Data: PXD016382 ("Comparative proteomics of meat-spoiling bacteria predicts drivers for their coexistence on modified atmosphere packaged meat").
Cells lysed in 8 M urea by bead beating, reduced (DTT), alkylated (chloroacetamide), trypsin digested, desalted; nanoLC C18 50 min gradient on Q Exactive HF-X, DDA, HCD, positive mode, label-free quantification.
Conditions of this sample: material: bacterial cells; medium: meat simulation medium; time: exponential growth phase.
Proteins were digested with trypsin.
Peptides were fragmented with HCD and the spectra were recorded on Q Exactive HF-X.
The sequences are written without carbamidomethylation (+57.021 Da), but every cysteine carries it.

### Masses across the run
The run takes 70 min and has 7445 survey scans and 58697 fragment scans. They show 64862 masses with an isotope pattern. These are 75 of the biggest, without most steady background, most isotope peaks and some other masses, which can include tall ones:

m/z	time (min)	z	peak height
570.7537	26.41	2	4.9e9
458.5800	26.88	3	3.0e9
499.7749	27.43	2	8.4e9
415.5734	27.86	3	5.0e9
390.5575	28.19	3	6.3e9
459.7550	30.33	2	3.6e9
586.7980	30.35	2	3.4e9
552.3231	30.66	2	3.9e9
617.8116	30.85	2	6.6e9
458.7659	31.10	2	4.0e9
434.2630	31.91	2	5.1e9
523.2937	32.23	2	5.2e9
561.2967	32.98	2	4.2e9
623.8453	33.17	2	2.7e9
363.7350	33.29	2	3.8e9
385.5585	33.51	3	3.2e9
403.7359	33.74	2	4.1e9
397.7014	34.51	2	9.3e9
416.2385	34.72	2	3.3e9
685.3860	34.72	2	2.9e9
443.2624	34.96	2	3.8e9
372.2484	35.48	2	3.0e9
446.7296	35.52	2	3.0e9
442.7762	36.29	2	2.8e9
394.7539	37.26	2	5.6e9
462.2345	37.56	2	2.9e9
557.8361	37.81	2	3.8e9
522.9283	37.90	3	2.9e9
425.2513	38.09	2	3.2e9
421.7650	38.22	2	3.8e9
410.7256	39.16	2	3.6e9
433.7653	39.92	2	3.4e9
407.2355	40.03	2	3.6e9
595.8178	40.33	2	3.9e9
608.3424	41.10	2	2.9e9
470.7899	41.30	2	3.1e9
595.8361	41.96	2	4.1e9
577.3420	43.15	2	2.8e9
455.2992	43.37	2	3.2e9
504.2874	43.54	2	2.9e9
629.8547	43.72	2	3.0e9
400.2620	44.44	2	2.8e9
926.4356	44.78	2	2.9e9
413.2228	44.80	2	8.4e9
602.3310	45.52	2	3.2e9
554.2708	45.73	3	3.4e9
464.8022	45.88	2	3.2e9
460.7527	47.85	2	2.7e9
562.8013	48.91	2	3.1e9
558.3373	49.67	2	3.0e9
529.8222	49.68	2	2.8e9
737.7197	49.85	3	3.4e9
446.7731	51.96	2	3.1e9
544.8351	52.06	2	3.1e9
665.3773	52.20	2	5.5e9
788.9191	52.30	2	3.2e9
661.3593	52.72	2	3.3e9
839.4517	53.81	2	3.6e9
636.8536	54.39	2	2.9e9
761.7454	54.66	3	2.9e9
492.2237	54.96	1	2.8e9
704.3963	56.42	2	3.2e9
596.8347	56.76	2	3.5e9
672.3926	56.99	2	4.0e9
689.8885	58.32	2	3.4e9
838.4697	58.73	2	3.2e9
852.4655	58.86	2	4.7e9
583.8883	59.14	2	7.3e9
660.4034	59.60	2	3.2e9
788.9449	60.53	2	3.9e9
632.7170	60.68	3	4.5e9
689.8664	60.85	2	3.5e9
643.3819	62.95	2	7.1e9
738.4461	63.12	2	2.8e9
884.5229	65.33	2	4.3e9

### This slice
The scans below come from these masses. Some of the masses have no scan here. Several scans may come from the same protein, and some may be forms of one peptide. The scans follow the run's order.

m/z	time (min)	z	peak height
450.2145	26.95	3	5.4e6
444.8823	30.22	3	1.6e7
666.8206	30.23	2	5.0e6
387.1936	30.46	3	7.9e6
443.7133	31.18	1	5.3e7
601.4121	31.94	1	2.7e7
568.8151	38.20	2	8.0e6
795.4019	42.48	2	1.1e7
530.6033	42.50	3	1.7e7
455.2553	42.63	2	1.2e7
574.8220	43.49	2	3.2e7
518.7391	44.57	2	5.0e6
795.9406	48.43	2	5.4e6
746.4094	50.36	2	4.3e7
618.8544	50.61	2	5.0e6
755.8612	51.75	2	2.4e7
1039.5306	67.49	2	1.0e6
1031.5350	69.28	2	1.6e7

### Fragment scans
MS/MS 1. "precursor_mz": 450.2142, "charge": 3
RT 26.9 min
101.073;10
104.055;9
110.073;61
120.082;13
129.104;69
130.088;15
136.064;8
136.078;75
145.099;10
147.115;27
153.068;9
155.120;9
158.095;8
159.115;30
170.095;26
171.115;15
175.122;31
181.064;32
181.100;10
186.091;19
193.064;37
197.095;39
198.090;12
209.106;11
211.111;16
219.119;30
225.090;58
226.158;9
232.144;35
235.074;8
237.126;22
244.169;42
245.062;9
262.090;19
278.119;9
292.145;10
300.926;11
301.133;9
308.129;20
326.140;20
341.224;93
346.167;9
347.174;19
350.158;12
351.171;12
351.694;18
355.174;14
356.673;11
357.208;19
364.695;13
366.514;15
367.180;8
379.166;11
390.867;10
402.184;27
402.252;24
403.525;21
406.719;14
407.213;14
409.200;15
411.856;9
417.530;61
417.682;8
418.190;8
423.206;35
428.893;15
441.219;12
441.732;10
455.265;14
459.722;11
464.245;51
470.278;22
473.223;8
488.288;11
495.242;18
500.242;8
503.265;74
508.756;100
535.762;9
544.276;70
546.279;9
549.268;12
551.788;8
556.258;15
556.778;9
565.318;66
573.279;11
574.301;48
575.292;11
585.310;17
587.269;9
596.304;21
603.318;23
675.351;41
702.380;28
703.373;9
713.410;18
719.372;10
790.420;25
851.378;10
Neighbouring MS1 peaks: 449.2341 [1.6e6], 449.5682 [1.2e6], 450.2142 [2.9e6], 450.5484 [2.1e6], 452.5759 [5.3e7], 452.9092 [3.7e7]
Suggested sequence: NM(ox)AGEQHYNLR (very strong)
Protein: DUF2479 domain-containing protein (CNY62_01455, A0A1D2L706)
Fragment matches: 508.756 (y8++), 136.078 (imm Y), 544.276 (y9++), 565.318 (y4), 110.073 (imm H), 175.122 (y1), 702.380 (y5), 402.252 (y3), 262.090 (b2), 351.694 (y5++), 407.213 (y6-NH3++), 198.090 (b2-CH4SO), 101.073 (imm Q), 535.762 (y9-NH3++), 245.062 (b2-NH3), 104.055 (imm M), 500.242 (y8-NH3++), 158.095 (y1-NH3)

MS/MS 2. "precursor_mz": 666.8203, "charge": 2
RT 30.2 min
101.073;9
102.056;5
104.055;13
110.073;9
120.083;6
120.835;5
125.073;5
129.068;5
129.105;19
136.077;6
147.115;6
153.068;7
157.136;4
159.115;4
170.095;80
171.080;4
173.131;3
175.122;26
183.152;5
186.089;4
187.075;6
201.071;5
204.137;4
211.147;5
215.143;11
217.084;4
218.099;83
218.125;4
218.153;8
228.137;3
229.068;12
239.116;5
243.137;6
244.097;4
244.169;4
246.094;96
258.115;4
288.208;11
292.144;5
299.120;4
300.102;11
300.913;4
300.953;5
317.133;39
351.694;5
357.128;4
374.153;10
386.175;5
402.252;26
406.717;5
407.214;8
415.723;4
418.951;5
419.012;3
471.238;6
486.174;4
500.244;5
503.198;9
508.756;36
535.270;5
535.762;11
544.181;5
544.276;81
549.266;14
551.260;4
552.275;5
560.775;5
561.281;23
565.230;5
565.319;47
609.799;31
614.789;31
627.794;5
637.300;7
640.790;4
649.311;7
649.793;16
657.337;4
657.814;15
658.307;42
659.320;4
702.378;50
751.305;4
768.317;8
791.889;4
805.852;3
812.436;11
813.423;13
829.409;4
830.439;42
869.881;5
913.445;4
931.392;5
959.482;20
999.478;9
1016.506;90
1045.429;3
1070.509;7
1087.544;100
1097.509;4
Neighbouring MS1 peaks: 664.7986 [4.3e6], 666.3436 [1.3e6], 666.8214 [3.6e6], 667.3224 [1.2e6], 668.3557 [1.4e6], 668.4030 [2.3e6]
Compared with scan 1, the neutral mass is about 15.99 Da lighter. The peaks in common include scan 1's y1, y3, y4, y5, y5++, y8++ and y9++. Shifted by that mass: that scan's b2 to 246.094.
Suggested sequence: NMAGEQHYNLR (very strong)
Protein: DUF2479 domain-containing protein (CNY62_01455, A0A1D2L706)
Fragment matches: 1087.544 (y9), 246.094 (b2), 1016.506 (y8), 218.099 (a2), 544.276 (y9++), 702.378 (y5), 565.319 (y4), 658.307 (parent-NH3++), 830.439 (y6), 317.133 (b3), 508.756 (y8++), 609.799 (y10++), 175.122 (y1), 402.252 (y3), 959.482 (y7), 657.814 (parent-H2O++), 104.055 (imm M), 229.068 (b2-NH3), 288.208 (y2), 300.102 (b3-NH3), 535.762 (y9-NH3++), 374.153 (b4), 110.073 (imm H), 101.073 (imm Q), 503.198 (b5), 999.478 (y8-NH3), 768.317 (b7), 407.214 (y6-NH3++), 1070.509 (y9-NH3), 136.077 (imm Y), 187.075 (internal-GE), 471.238 (y7-H2O++), 500.244 (y8-NH3++), 931.392 (b8), 386.175 (internal-AGEQ), 102.056 (imm E), 351.694 (y5++), 535.270 (y9-H2O++), 129.068 (internal-AG), 357.128 (b4-NH3), 486.174 (b5-NH3), 415.723 (y6++), 299.120 (b3-H2O), 1045.429 (b9), 228.137 (internal-NL)

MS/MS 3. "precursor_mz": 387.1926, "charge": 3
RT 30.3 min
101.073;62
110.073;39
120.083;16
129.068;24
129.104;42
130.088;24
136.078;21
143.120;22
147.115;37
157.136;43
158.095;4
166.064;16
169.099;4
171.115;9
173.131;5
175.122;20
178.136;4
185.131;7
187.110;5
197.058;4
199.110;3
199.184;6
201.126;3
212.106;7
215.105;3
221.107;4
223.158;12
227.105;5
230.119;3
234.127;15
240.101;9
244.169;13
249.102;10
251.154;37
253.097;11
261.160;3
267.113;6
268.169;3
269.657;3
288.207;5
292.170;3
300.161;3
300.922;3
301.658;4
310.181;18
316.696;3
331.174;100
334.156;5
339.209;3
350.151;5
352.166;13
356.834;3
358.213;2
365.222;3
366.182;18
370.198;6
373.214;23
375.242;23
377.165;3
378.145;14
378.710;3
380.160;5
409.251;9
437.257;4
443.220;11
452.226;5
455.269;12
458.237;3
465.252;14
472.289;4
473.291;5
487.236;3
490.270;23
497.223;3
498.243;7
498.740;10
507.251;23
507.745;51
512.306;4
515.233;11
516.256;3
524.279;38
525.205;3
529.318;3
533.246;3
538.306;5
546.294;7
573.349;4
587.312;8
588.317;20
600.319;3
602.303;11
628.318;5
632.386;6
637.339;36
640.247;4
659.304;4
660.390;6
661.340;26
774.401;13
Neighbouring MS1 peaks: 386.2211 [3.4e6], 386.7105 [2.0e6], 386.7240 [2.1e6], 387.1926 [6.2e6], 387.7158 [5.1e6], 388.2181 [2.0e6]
Suggested sequence: GAQEHFDSIR (very strong)
Protein: DUF2479 domain-containing protein (CNY62_01455, A0A1D2L706)
Fragment matches: 101.073 (a2), 507.745 (y8-NH3++), 110.073 (imm H), 637.339 (y5), 129.068 (b2), 507.251 (y8-H2O++), 375.242 (y3), 490.270 (y4), 175.122 (y1), 120.083 (imm F), 774.401 (y6), 443.220 (y7-H2O++), 240.101 (b3-NH3), 452.226 (y7++), 288.207 (y2), 158.095 (y1-NH3), 516.256 (y8++), 358.213 (y3-NH3)

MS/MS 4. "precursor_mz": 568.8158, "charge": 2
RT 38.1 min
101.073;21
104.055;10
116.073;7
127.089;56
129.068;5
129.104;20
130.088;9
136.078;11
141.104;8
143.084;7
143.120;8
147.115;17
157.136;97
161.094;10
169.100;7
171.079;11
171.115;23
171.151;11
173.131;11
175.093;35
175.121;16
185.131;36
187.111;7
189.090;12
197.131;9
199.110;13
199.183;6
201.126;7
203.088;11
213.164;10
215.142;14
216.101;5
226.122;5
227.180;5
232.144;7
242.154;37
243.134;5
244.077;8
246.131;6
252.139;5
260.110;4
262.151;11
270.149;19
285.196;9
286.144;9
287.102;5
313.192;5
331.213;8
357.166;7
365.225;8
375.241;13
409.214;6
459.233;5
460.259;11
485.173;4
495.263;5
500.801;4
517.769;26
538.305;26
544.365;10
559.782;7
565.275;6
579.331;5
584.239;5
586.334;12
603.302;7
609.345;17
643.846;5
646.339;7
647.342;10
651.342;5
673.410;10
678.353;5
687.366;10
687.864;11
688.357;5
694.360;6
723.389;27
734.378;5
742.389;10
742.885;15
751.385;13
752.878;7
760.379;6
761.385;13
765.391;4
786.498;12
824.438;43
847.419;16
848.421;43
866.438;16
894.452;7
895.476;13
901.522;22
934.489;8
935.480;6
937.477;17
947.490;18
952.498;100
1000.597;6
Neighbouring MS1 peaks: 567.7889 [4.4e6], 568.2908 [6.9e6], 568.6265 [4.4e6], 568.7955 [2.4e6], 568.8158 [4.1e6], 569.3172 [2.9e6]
Suggested sequence: ALGATNAYLSR (very strong)
Protein: Putative hemin transport system permease protein HrtB (BTBSAS_10223, A0A1D2KZ04)
Fragment matches: 952.498 (y9), 157.136 (a2), 824.438 (y7), 242.154 (b3), 185.131 (b2), 723.389 (y6), 538.305 (y4), 609.345 (y5), 175.121 (y1), 375.241 (y3), 895.476 (y8), 262.151 (y2), 136.078 (imm Y), 285.196 (a4), 934.489 (y9-H2O), 935.480 (y9-NH3), 313.192 (b4)
Likely also present: STVSNWEVGR/2 at m/z 567.79, with 189.090 (b2), 232.144 (y2), 331.213 (y3), 460.259 (y4), 646.339 (y5), 847.419 (y7)

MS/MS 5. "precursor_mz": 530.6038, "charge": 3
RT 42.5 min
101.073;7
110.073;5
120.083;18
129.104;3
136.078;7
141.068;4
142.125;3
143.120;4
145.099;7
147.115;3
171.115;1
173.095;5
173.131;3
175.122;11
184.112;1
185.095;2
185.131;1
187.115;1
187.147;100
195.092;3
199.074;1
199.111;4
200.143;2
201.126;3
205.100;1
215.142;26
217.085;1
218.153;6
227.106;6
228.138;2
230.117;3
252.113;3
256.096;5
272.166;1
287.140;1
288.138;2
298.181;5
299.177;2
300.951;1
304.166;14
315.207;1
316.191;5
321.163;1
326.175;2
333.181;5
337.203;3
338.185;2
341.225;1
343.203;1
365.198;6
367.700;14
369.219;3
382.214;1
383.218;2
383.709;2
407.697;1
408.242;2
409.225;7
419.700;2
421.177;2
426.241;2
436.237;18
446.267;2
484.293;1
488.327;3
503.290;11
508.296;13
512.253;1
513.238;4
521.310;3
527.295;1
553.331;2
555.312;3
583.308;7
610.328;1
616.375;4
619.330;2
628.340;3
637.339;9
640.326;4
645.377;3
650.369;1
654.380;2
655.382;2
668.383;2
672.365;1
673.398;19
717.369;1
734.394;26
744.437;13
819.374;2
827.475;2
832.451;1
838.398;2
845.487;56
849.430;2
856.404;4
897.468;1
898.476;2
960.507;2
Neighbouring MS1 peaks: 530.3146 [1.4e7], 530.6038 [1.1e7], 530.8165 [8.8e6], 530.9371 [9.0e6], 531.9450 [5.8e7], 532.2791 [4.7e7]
Suggested sequence: HGGIAFGTDPEVAYR (very strong)
Protein: Dihydroorotate dehydrogenase (pyrD, A0A1D2LED0)
Fragment matches: 734.394 (y6), 436.237 (b5), 120.083 (imm F), 367.700 (y6++), 508.296 (y4), 175.122 (y1), 637.339 (y5), 136.078 (imm Y), 583.308 (b6), 409.225 (y3), 365.198 (b4), 110.073 (imm H), 856.404 (b9), 640.326 (b7), 337.203 (a4), 555.312 (a6), 252.113 (b3), 195.092 (b2), 408.242 (a5), 299.177 (internal-GGIA), 849.430 (y7), 338.185 (y2), 838.398 (b9-H2O), 228.138 (internal-GGI), 619.330 (y5-H2O), 419.700 (b9-H2O++), 421.177 (internal-FGTD), 326.175 (internal-PEV), 717.369 (y6-NH3), 321.163 (y2-NH3)
Likely also present: TITAGIGLDAK/2 at m/z 530.31, with 147.115 (y1), 215.142 (b2), 218.153 (y2), 316.191 (b3), 333.181 (y3), 446.267 (y4), 503.290 (y5), 616.375 (y6), 673.398 (y7), 744.437 (y8), 845.487 (y9)

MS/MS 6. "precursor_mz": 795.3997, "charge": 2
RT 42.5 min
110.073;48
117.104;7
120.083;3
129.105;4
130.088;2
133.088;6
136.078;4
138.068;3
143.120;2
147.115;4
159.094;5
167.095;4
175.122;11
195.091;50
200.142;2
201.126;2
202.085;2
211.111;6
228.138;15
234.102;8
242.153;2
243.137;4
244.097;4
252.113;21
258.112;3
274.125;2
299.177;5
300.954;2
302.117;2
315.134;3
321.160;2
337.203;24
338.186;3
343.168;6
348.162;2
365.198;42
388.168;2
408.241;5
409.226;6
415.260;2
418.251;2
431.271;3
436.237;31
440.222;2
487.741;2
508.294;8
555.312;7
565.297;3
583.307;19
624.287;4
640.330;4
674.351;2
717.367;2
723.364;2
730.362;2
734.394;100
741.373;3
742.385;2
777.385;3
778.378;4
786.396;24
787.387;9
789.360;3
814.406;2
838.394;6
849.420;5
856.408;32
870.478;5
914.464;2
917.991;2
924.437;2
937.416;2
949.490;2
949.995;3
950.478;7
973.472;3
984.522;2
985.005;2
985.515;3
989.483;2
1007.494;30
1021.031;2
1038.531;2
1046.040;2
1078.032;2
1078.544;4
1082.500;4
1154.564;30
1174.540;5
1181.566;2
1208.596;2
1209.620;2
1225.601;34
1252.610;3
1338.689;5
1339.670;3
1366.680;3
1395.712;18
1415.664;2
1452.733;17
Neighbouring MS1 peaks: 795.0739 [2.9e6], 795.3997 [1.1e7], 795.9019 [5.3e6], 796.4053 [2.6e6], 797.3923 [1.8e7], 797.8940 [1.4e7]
Same neutral mass as scan 5, at another charge and at about the same time. The peaks in common include that scan's b7, b9, y1, y2, y3, y4, y6 and y7.
Suggested sequence: HGGIAFGTDPEVAYR (very strong)
Protein: Dihydroorotate dehydrogenase (pyrD, A0A1D2LED0)
Fragment matches: 734.394 (y6), 195.091 (b2), 110.073 (imm H), 365.198 (b4), 1225.601 (y11), 856.408 (b9), 436.237 (b5), 1007.494 (y9), 1154.564 (y10), 786.396 (parent-H2O++), 337.203 (a4), 252.113 (b3), 583.307 (b6), 1395.712 (y13), 1452.733 (y14), 228.138 (internal-GGI), 175.122 (y1), 508.294 (y4), 234.102 (b3-H2O), 555.312 (a6), 950.478 (y8), 838.394 (b9-H2O), 409.226 (y3), 408.241 (a5), 849.420 (y7), 1338.689 (y12), 299.177 (internal-GGIA), 640.330 (b7), 167.095 (a2), 1082.500 (b11), 136.078 (imm Y), 120.083 (imm F), 338.186 (y2), 565.297 (b6-H2O), 741.373 (b8), 1252.610 (b13), 1181.566 (b12), 321.160 (y2-NH3), 717.367 (y6-NH3), 989.483 (y9-H2O), 242.153 (internal-GIA), 723.364 (b8-H2O)

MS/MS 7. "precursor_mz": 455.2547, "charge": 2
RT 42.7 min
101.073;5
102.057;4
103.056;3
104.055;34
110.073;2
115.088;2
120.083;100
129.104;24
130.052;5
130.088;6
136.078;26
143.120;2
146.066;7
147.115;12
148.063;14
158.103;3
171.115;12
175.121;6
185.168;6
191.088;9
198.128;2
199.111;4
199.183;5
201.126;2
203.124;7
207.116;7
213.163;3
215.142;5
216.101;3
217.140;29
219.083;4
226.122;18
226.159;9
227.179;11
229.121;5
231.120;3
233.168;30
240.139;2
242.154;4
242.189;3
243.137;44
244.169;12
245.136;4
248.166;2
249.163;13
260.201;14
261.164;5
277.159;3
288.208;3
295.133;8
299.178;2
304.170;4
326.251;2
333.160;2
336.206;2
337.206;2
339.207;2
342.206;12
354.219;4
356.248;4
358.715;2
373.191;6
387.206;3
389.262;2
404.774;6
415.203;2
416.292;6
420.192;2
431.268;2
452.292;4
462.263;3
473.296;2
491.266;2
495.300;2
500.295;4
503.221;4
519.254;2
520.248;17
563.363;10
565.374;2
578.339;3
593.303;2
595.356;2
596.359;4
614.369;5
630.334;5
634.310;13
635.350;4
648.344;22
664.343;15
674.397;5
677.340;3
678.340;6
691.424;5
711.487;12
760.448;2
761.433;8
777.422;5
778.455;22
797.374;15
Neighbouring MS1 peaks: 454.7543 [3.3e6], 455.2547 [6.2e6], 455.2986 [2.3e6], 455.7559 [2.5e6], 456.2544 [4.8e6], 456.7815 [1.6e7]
Suggested sequence: MSQFGVLK (very strong)
Protein: Putative hemin transport system permease protein HrtB (BTBSAS_10223, A0A1D2KZ04)
Fragment matches: 120.083 (imm F), 104.055 (imm M), 129.104 (y1-H2O), 778.455 (y7), 260.201 (y2), 147.115 (y1), 563.363 (y5), 191.088 (a2), 761.433 (y7-NH3), 130.088 (y1-NH3), 416.292 (y4), 674.397 (y6-NH3), 101.073 (imm Q), 691.424 (y6), 219.083 (b2), 304.170 (internal-FGV), 242.189 (y2-H2O), 420.192 (internal-SQFG), 333.160 (internal-QFG), 760.448 (y7-H2O)

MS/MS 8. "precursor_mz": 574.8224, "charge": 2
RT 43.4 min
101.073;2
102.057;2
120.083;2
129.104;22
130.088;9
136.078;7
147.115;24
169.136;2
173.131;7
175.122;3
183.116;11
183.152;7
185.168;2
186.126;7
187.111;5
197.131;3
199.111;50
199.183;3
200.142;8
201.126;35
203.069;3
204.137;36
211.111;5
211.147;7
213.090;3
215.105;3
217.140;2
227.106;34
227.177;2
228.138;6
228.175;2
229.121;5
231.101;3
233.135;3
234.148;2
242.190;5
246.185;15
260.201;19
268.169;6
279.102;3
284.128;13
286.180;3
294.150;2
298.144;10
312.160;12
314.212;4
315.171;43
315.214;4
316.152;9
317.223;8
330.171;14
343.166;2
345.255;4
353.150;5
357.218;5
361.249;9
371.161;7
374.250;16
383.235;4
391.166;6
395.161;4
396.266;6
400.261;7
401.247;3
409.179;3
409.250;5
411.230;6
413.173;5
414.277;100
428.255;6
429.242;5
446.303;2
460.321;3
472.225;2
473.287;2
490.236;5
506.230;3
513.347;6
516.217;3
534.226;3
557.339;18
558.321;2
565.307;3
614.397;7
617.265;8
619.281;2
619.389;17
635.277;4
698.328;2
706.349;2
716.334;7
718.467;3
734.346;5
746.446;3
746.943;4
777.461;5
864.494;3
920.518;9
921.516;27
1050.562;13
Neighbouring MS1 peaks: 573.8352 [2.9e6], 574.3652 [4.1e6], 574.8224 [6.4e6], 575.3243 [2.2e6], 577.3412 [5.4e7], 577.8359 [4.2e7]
Suggested sequence: EVSDVPIYVK (very strong)
Protein: Dihydroorotate dehydrogenase (pyrD, A0A1D2LED0)
Fragment matches: 201.126 (a2), 147.115 (y1), 129.104 (y1-H2O), 619.389 (y5), 246.185 (y2), 298.144 (b3-H2O), 920.518 (y8), 130.088 (y1-NH3), 316.152 (b3), 136.078 (imm Y), 229.121 (b2), 409.250 (y3), 413.173 (b4-H2O), 211.111 (b2-H2O), 718.467 (y6), 102.057 (a1), 228.175 (y2-H2O)

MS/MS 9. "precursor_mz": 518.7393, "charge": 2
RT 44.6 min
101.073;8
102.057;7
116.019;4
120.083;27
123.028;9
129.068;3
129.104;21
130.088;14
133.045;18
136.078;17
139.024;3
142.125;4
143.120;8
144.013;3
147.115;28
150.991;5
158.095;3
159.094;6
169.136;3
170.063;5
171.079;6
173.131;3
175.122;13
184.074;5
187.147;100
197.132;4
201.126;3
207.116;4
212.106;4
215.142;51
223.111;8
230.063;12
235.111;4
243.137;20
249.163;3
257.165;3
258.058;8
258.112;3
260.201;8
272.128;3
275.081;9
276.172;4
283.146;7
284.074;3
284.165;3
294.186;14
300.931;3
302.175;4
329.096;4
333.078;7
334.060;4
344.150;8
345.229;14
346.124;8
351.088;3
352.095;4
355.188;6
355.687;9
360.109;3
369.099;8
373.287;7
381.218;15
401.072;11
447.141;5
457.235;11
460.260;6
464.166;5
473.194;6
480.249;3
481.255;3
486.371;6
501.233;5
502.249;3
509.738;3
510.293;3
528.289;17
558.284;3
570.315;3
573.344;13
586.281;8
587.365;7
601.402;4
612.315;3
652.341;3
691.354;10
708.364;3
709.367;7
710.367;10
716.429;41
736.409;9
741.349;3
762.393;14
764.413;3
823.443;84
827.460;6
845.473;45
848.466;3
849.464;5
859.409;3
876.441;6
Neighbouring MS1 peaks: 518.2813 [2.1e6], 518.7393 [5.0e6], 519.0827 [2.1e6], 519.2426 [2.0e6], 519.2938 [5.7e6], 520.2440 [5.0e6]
Suggested sequence: CNAYFSFK (very strong)
Protein: DUF2479 domain-containing protein (CNY62_01455, A0A1D2L706)
Fragment matches: 147.115 (y1), 120.083 (imm F), 129.104 (y1-H2O), 133.045 (a1), 528.289 (y4), 136.078 (imm Y), 381.218 (y3), 294.186 (y2), 762.393 (y6), 130.088 (y1-NH3), 691.354 (y5), 346.124 (b3), 258.058 (b2-NH3), 876.441 (y7), 329.096 (b3-NH3), 276.172 (y2-H2O), 859.409 (y7-NH3), 509.738 (parent-H2O++)
Likely also present: TISYLDAVR/2 at m/z 519.29, with 175.122 (y1), 215.142 (b2), 302.175 (b3), 345.229 (y3), 460.260 (y4), 573.344 (y5), 736.409 (y6), 823.443 (y7)

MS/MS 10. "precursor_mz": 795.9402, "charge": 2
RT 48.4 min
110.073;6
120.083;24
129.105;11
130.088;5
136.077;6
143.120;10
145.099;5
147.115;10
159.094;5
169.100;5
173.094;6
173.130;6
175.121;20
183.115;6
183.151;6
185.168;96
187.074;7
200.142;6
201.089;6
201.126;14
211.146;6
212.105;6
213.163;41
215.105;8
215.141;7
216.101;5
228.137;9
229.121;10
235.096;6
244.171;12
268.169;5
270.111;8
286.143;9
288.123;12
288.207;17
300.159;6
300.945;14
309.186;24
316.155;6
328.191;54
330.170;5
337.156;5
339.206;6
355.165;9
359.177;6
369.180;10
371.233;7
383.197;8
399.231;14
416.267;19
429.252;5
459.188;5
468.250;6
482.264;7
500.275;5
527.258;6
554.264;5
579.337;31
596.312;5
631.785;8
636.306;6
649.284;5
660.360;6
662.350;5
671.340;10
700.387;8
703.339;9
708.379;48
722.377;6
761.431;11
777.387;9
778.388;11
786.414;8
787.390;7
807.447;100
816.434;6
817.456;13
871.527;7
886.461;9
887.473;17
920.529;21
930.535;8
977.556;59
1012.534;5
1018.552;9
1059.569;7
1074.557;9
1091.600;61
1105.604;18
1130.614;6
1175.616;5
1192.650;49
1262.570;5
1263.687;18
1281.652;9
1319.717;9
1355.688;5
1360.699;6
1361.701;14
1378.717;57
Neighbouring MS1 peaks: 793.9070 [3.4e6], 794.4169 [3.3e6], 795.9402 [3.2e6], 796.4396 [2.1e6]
Suggested sequence: IVDATNGIVEYQLR (very strong)
Protein: DUF2479 domain-containing protein (CNY62_01455, A0A1D2L706)
Fragment matches: 807.447 (y6), 185.168 (a2), 1091.600 (y9), 977.556 (y8), 1378.717 (y12), 328.191 (b3), 1192.650 (y10), 708.379 (y5), 213.163 (b2), 579.337 (y4), 920.529 (y7), 175.121 (y1), 416.267 (y3), 1263.687 (y11), 288.207 (y2), 399.231 (b4), 1361.701 (y12-NH3), 201.126 (internal-VE-CO), 288.123 (internal-DAT), 229.121 (internal-VE), 671.340 (b7), 286.143 (internal-VDA), 270.111 (internal-DAT-H2O), 215.105 (internal-VD), 187.074 (internal-DA), 371.233 (a4), 482.264 (b5-H2O), 136.077 (imm Y), 1360.699 (y12-H2O), 173.094 (internal-AT), 1175.616 (b11), 145.099 (internal-AT-CO), 216.101 (internal-TN), 596.312 (b6-H2O), 500.275 (b5)

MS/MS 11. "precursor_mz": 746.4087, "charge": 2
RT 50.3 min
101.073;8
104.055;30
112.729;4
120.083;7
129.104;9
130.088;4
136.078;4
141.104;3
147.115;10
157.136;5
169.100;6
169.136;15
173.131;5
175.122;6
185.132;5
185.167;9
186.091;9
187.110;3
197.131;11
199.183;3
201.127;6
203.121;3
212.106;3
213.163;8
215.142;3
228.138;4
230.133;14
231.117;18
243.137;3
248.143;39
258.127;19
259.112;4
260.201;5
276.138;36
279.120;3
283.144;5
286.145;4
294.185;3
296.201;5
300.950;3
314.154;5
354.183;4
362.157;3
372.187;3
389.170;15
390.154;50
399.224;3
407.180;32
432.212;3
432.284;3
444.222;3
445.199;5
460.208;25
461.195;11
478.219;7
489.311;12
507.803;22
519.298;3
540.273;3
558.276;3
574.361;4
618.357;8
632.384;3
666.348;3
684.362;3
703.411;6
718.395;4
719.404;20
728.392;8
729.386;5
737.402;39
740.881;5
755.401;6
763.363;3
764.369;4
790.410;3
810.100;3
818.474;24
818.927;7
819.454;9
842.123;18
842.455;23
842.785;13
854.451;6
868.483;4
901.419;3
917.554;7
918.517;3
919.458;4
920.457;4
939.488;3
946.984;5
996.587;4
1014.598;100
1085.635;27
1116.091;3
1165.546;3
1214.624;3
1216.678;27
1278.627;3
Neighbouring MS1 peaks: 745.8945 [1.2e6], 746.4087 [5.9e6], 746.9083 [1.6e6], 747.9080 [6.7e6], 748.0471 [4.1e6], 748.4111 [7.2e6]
Suggested sequence: QFMAPVVTEGTALK (very strong)
Protein: Putative hemin transport system permease protein HrtB (BTBSAS_10223, A0A1D2KZ04)
Fragment matches: 1014.598 (y10), 390.154 (b3-NH3), 737.402 (parent-H2O++), 248.143 (a2), 276.138 (b2), 407.180 (b3), 104.055 (imm M), 1085.635 (y11), 1216.678 (y12), 460.208 (b4-H2O), 818.474 (y8), 507.803 (y10++), 719.404 (y7), 258.127 (b2-H2O), 389.170 (b3-H2O), 169.136 (internal-PV-CO), 489.311 (y5), 197.131 (internal-PV), 461.195 (b4-NH3), 147.115 (y1), 129.104 (y1-H2O), 101.073 (a1), 618.357 (y6), 478.219 (b4), 120.083 (imm F), 755.401 (b7-H2O), 169.100 (internal-AP), 201.127 (internal-VT), 296.201 (internal-PVV), 260.201 (y2), 185.132 (internal-AL), 157.136 (internal-AL-CO), 173.131 (internal-VT-CO), 259.112 (b2-NH3), 996.587 (y10-H2O), 130.088 (y1-NH3), 141.104 (internal-AP-CO), 432.284 (y4), 279.120 (internal-FM)

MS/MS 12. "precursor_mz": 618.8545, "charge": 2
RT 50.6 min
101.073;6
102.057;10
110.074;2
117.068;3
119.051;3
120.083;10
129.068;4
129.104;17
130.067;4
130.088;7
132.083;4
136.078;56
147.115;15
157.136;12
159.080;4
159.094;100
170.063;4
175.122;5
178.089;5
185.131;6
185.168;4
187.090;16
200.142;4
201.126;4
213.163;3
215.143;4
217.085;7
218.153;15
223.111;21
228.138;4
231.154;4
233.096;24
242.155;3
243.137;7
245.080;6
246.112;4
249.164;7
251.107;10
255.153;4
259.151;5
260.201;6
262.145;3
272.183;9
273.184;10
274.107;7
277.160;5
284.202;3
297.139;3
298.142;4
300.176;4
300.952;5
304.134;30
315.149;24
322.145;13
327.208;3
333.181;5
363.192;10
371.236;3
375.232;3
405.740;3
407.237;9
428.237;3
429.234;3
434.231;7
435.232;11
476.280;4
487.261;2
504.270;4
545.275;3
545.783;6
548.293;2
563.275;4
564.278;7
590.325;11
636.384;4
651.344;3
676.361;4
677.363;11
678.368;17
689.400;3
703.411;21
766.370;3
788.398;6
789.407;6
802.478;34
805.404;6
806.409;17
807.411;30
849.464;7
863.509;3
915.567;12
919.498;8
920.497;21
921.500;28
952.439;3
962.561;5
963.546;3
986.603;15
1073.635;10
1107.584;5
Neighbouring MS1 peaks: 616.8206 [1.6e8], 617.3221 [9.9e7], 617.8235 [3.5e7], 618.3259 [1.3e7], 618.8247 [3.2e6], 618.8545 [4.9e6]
Suggested sequence: YSAIVLNITDK (very strong)
Protein: Putative hemin transport system permease protein HrtB (BTBSAS_10223, A0A1D2KZ04)
Fragment matches: 136.078 (imm Y), 802.478 (y7), 304.134 (b3-H2O), 233.096 (b2-H2O), 703.411 (y6), 223.111 (a2), 129.104 (y1-H2O), 986.603 (y9), 147.115 (y1), 322.145 (b3), 915.567 (y8), 435.232 (b4), 590.325 (y5), 251.107 (b2), 363.192 (y3), 1073.635 (y10), 407.237 (a4), 130.088 (y1-NH3), 476.280 (y4), 327.208 (internal-VLN), 262.145 (y2), 371.236 (internal-SAIV), 284.202 (internal-AIV)
Likely also present: DELKTALEGEDFEDIK/3 at m/z 617.98, with 245.080 (b2), 260.201 (y2), 375.232 (y3), 651.344 (y5), 766.370 (y6), 952.439 (y8)

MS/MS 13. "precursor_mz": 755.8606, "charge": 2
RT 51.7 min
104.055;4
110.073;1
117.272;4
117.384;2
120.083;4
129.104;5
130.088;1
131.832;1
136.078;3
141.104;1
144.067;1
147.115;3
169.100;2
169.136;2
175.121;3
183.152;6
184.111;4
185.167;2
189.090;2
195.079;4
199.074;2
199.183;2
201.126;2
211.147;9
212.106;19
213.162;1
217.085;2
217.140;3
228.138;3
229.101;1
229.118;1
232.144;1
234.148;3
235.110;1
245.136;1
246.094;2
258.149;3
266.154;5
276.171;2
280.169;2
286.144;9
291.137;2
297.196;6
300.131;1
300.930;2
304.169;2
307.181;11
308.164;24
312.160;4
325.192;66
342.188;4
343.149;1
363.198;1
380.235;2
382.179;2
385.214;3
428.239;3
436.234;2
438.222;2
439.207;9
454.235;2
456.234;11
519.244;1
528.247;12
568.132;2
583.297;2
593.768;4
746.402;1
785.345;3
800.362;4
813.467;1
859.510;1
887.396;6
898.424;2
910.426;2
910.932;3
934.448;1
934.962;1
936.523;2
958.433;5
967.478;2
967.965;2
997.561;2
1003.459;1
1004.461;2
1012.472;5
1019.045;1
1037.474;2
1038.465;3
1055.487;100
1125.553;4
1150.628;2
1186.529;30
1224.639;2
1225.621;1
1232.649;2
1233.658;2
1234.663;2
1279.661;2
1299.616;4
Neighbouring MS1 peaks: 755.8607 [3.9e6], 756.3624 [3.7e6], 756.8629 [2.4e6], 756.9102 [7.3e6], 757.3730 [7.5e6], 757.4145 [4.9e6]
Suggested sequence: NPIMPASGCFGFGR (very strong)
Protein: Dihydroorotate dehydrogenase (pyrD, A0A1D2LED0)
Fragment matches: 1055.487 (y10), 325.192 (b3), 1186.529 (y11), 308.164 (b3-NH3), 212.106 (b2), 528.247 (y10++), 307.181 (b3-H2O), 456.234 (b4), 439.207 (b4-NH3), 211.147 (internal-PI), 183.152 (internal-PI-CO), 887.396 (y8), 297.196 (a3), 958.433 (y9), 1299.616 (y12), 593.768 (y11++), 184.111 (a2), 800.362 (y7), 120.083 (imm F), 104.055 (imm M), 342.188 (internal-PIM), 195.079 (b2-NH3), 175.121 (y1), 428.239 (a4), 1038.465 (y10-NH3), 217.140 (internal-IM-CO), 1037.474 (y10-H2O), 169.100 (internal-PA), 438.222 (b4-H2O), 436.234 (y4), 232.144 (y2), 245.136 (internal-IM), 141.104 (internal-PA-CO), 519.244 (y10-H2O++)

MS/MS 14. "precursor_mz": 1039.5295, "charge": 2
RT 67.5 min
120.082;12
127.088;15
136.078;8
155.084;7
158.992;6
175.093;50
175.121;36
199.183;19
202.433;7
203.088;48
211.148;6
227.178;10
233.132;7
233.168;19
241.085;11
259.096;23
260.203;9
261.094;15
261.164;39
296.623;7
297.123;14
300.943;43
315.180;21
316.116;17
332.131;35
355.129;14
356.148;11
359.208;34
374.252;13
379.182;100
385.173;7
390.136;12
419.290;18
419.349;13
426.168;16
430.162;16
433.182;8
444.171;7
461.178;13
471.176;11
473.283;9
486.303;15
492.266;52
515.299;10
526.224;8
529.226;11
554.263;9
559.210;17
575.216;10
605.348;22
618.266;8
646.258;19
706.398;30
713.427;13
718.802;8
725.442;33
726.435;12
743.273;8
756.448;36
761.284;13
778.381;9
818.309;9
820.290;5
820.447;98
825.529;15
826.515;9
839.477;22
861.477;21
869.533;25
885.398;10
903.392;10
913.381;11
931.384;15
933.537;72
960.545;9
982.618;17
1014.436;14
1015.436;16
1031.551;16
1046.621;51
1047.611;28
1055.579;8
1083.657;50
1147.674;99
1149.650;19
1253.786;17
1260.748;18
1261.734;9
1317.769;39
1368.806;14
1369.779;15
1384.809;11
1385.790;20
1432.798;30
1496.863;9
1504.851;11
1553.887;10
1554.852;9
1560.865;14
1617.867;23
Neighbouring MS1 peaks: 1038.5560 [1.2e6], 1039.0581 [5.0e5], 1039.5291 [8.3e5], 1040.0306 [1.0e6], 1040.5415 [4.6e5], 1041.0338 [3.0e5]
Suggested sequence: AMEEGGADGLTLINTLLGM(ox)R (very strong)
Protein: Dihydroorotate dehydrogenase (pyrD, A0A1D2LED0)
Fragment matches: 379.182 (y3), 1147.674 (y10), 820.447 (y7), 933.537 (y8), 492.266 (y4), 1046.621 (y9), 175.093 (a2), 203.088 (b2), 1317.769 (y12), 175.121 (y1), 756.448 (y7-CH4SO), 332.131 (b3), 706.398 (y6), 1432.798 (y13), 869.533 (y8-CH4SO), 259.096 (internal-EE), 1617.867 (y16), 605.348 (y5), 315.180 (y3-CH4SO), 199.183 (internal-LI-CO), 646.258 (b7), 1260.748 (y11), 982.618 (y9-CH4SO), 316.116 (internal-EEG), 1015.436 (b11-H2O isotope), 931.384 (b10), 261.094 (internal-ME), 1368.806 (y13-CH4SO), 1560.865 (y15), 1014.436 (b11-H2O), 761.284 (b8), 461.178 (b4), 390.136 (internal-MEE), 913.381 (b10-H2O), 241.085 (internal-EE-H2O), 1553.887 (y16-CH4SO), 575.216 (b6), 227.178 (internal-LI), 903.392 (a10), 818.309 (b9), 1496.863 (y15-CH4SO), 743.273 (b8-H2O), 433.182 (a4), 618.266 (a7)

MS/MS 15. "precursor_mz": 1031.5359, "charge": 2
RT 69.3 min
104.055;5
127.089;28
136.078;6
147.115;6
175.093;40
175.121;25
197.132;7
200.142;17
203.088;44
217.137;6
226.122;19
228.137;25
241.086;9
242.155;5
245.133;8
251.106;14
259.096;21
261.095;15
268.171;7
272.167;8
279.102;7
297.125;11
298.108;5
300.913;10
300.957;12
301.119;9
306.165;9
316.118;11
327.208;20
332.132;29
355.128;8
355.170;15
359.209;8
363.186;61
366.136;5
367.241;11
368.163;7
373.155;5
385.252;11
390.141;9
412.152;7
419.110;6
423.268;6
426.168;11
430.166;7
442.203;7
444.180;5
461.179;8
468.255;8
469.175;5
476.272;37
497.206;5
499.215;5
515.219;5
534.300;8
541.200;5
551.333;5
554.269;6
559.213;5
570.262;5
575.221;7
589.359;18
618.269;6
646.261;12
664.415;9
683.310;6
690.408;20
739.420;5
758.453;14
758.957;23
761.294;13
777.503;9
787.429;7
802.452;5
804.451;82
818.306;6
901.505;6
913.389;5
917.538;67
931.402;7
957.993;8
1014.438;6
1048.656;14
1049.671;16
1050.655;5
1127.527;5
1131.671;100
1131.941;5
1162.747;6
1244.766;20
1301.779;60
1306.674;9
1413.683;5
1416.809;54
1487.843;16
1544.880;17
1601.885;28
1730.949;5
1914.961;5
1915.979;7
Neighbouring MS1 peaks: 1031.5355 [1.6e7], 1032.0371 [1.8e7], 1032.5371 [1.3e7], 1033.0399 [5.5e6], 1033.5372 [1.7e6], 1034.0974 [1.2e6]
Compared with scan 14, this peptide measures about 15.99 Da lighter. Shared peaks include that scan's b3, b4, b6, b7, b8, b9, b10 and y1. Shifted by that mass: that scan's y3 to 363.186, y4 to 476.272, y5 to 589.359, y6 to 690.408, y7 to 804.451.
Suggested sequence: AMEEGGADGLTLINTLLGMR (very strong)
Protein: Dihydroorotate dehydrogenase (pyrD, A0A1D2LED0)
Fragment matches: 1131.671 (y10), 804.451 (y7), 917.538 (y8), 363.186 (y3), 1301.779 (y12), 1416.809 (y13), 203.088 (b2), 175.093 (a2), 476.272 (y4), 332.132 (b3), 1601.885 (y16), 228.137 (internal-IN), 175.121 (y1), 259.096 (internal-EE), 690.408 (y6), 1244.766 (y11), 589.359 (y5), 1544.880 (y15), 200.142 (internal-IN-CO), 1487.843 (y14), 261.095 (internal-ME), 761.294 (b8), 646.261 (b7), 316.118 (internal-EEG), 385.252 (internal-GLTL), 241.086 (internal-EE-H2O), 301.119 (internal-GGAD), 390.141 (internal-MEE), 306.165 (y2), 461.179 (b4), 575.221 (b6), 931.402 (b10), 787.429 (y7-NH3), 1014.438 (b11-H2O), 818.306 (b9), 1127.527 (b12-H2O), 104.055 (imm M), 298.108 (internal-EEG-H2O), 1730.949 (y17), 913.389 (b10-H2O)

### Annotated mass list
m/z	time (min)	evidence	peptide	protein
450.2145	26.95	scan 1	NM(ox)AGEQHYNLR	DUF2479 domain-containing protein (A0A1D2L706)
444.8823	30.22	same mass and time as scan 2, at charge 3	NMAGEQHYNLR	DUF2479 domain-containing protein (A0A1D2L706)
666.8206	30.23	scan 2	NMAGEQHYNLR	DUF2479 domain-containing protein (A0A1D2L706)
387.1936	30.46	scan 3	GAQEHFDSIR	DUF2479 domain-containing protein (A0A1D2L706)
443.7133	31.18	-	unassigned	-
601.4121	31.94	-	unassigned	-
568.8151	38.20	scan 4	ALGATNAYLSR	Putative hemin transport system permease protein HrtB (A0A1D2KZ04)
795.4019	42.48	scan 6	HGGIAFGTDPEVAYR	pyrD
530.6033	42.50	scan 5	HGGIAFGTDPEVAYR	pyrD
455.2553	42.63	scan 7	MSQFGVLK	Putative hemin transport system permease protein HrtB (A0A1D2KZ04)
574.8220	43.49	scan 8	EVSDVPIYVK	pyrD
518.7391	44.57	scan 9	CNAYFSFK	DUF2479 domain-containing protein (A0A1D2L706)
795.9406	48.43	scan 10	IVDATNGIVEYQLR	DUF2479 domain-containing protein (A0A1D2L706)
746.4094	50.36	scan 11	QFMAPVVTEGTALK	Putative hemin transport system permease protein HrtB (A0A1D2KZ04)
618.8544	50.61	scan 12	YSAIVLNITDK	Putative hemin transport system permease protein HrtB (A0A1D2KZ04)
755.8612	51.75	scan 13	NPIMPASGCFGFGR	pyrD
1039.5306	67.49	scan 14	AMEEGGADGLTLINTLLGM(ox)R	pyrD
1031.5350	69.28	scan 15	AMEEGGADGLTLINTLLGMR	pyrD

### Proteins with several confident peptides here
- Scans 1, 2, 3, 9 and 10: 4 peptides of DUF2479 domain-containing protein (CNY62_01455, A0A1D2L706). These scans cover residues 68-81, 91-98, 486-495 and 557-567 of its 797 residues.
- Scans 4, 7, 11 and 12: 4 peptides of Putative hemin transport system permease protein HrtB (BTBSAS_10223, A0A1D2KZ04). These scans cover residues 116-129, 200-210 and 269-287 of its 363 residues.
- Scans 5, 6, 8, 13, 14 and 15: 4 peptides of Dihydroorotate dehydrogenase (pyrD, A0A1D2LED0). These scans cover residues 15-28, 136-150, 157-166 and 180-199 of its 308 residues.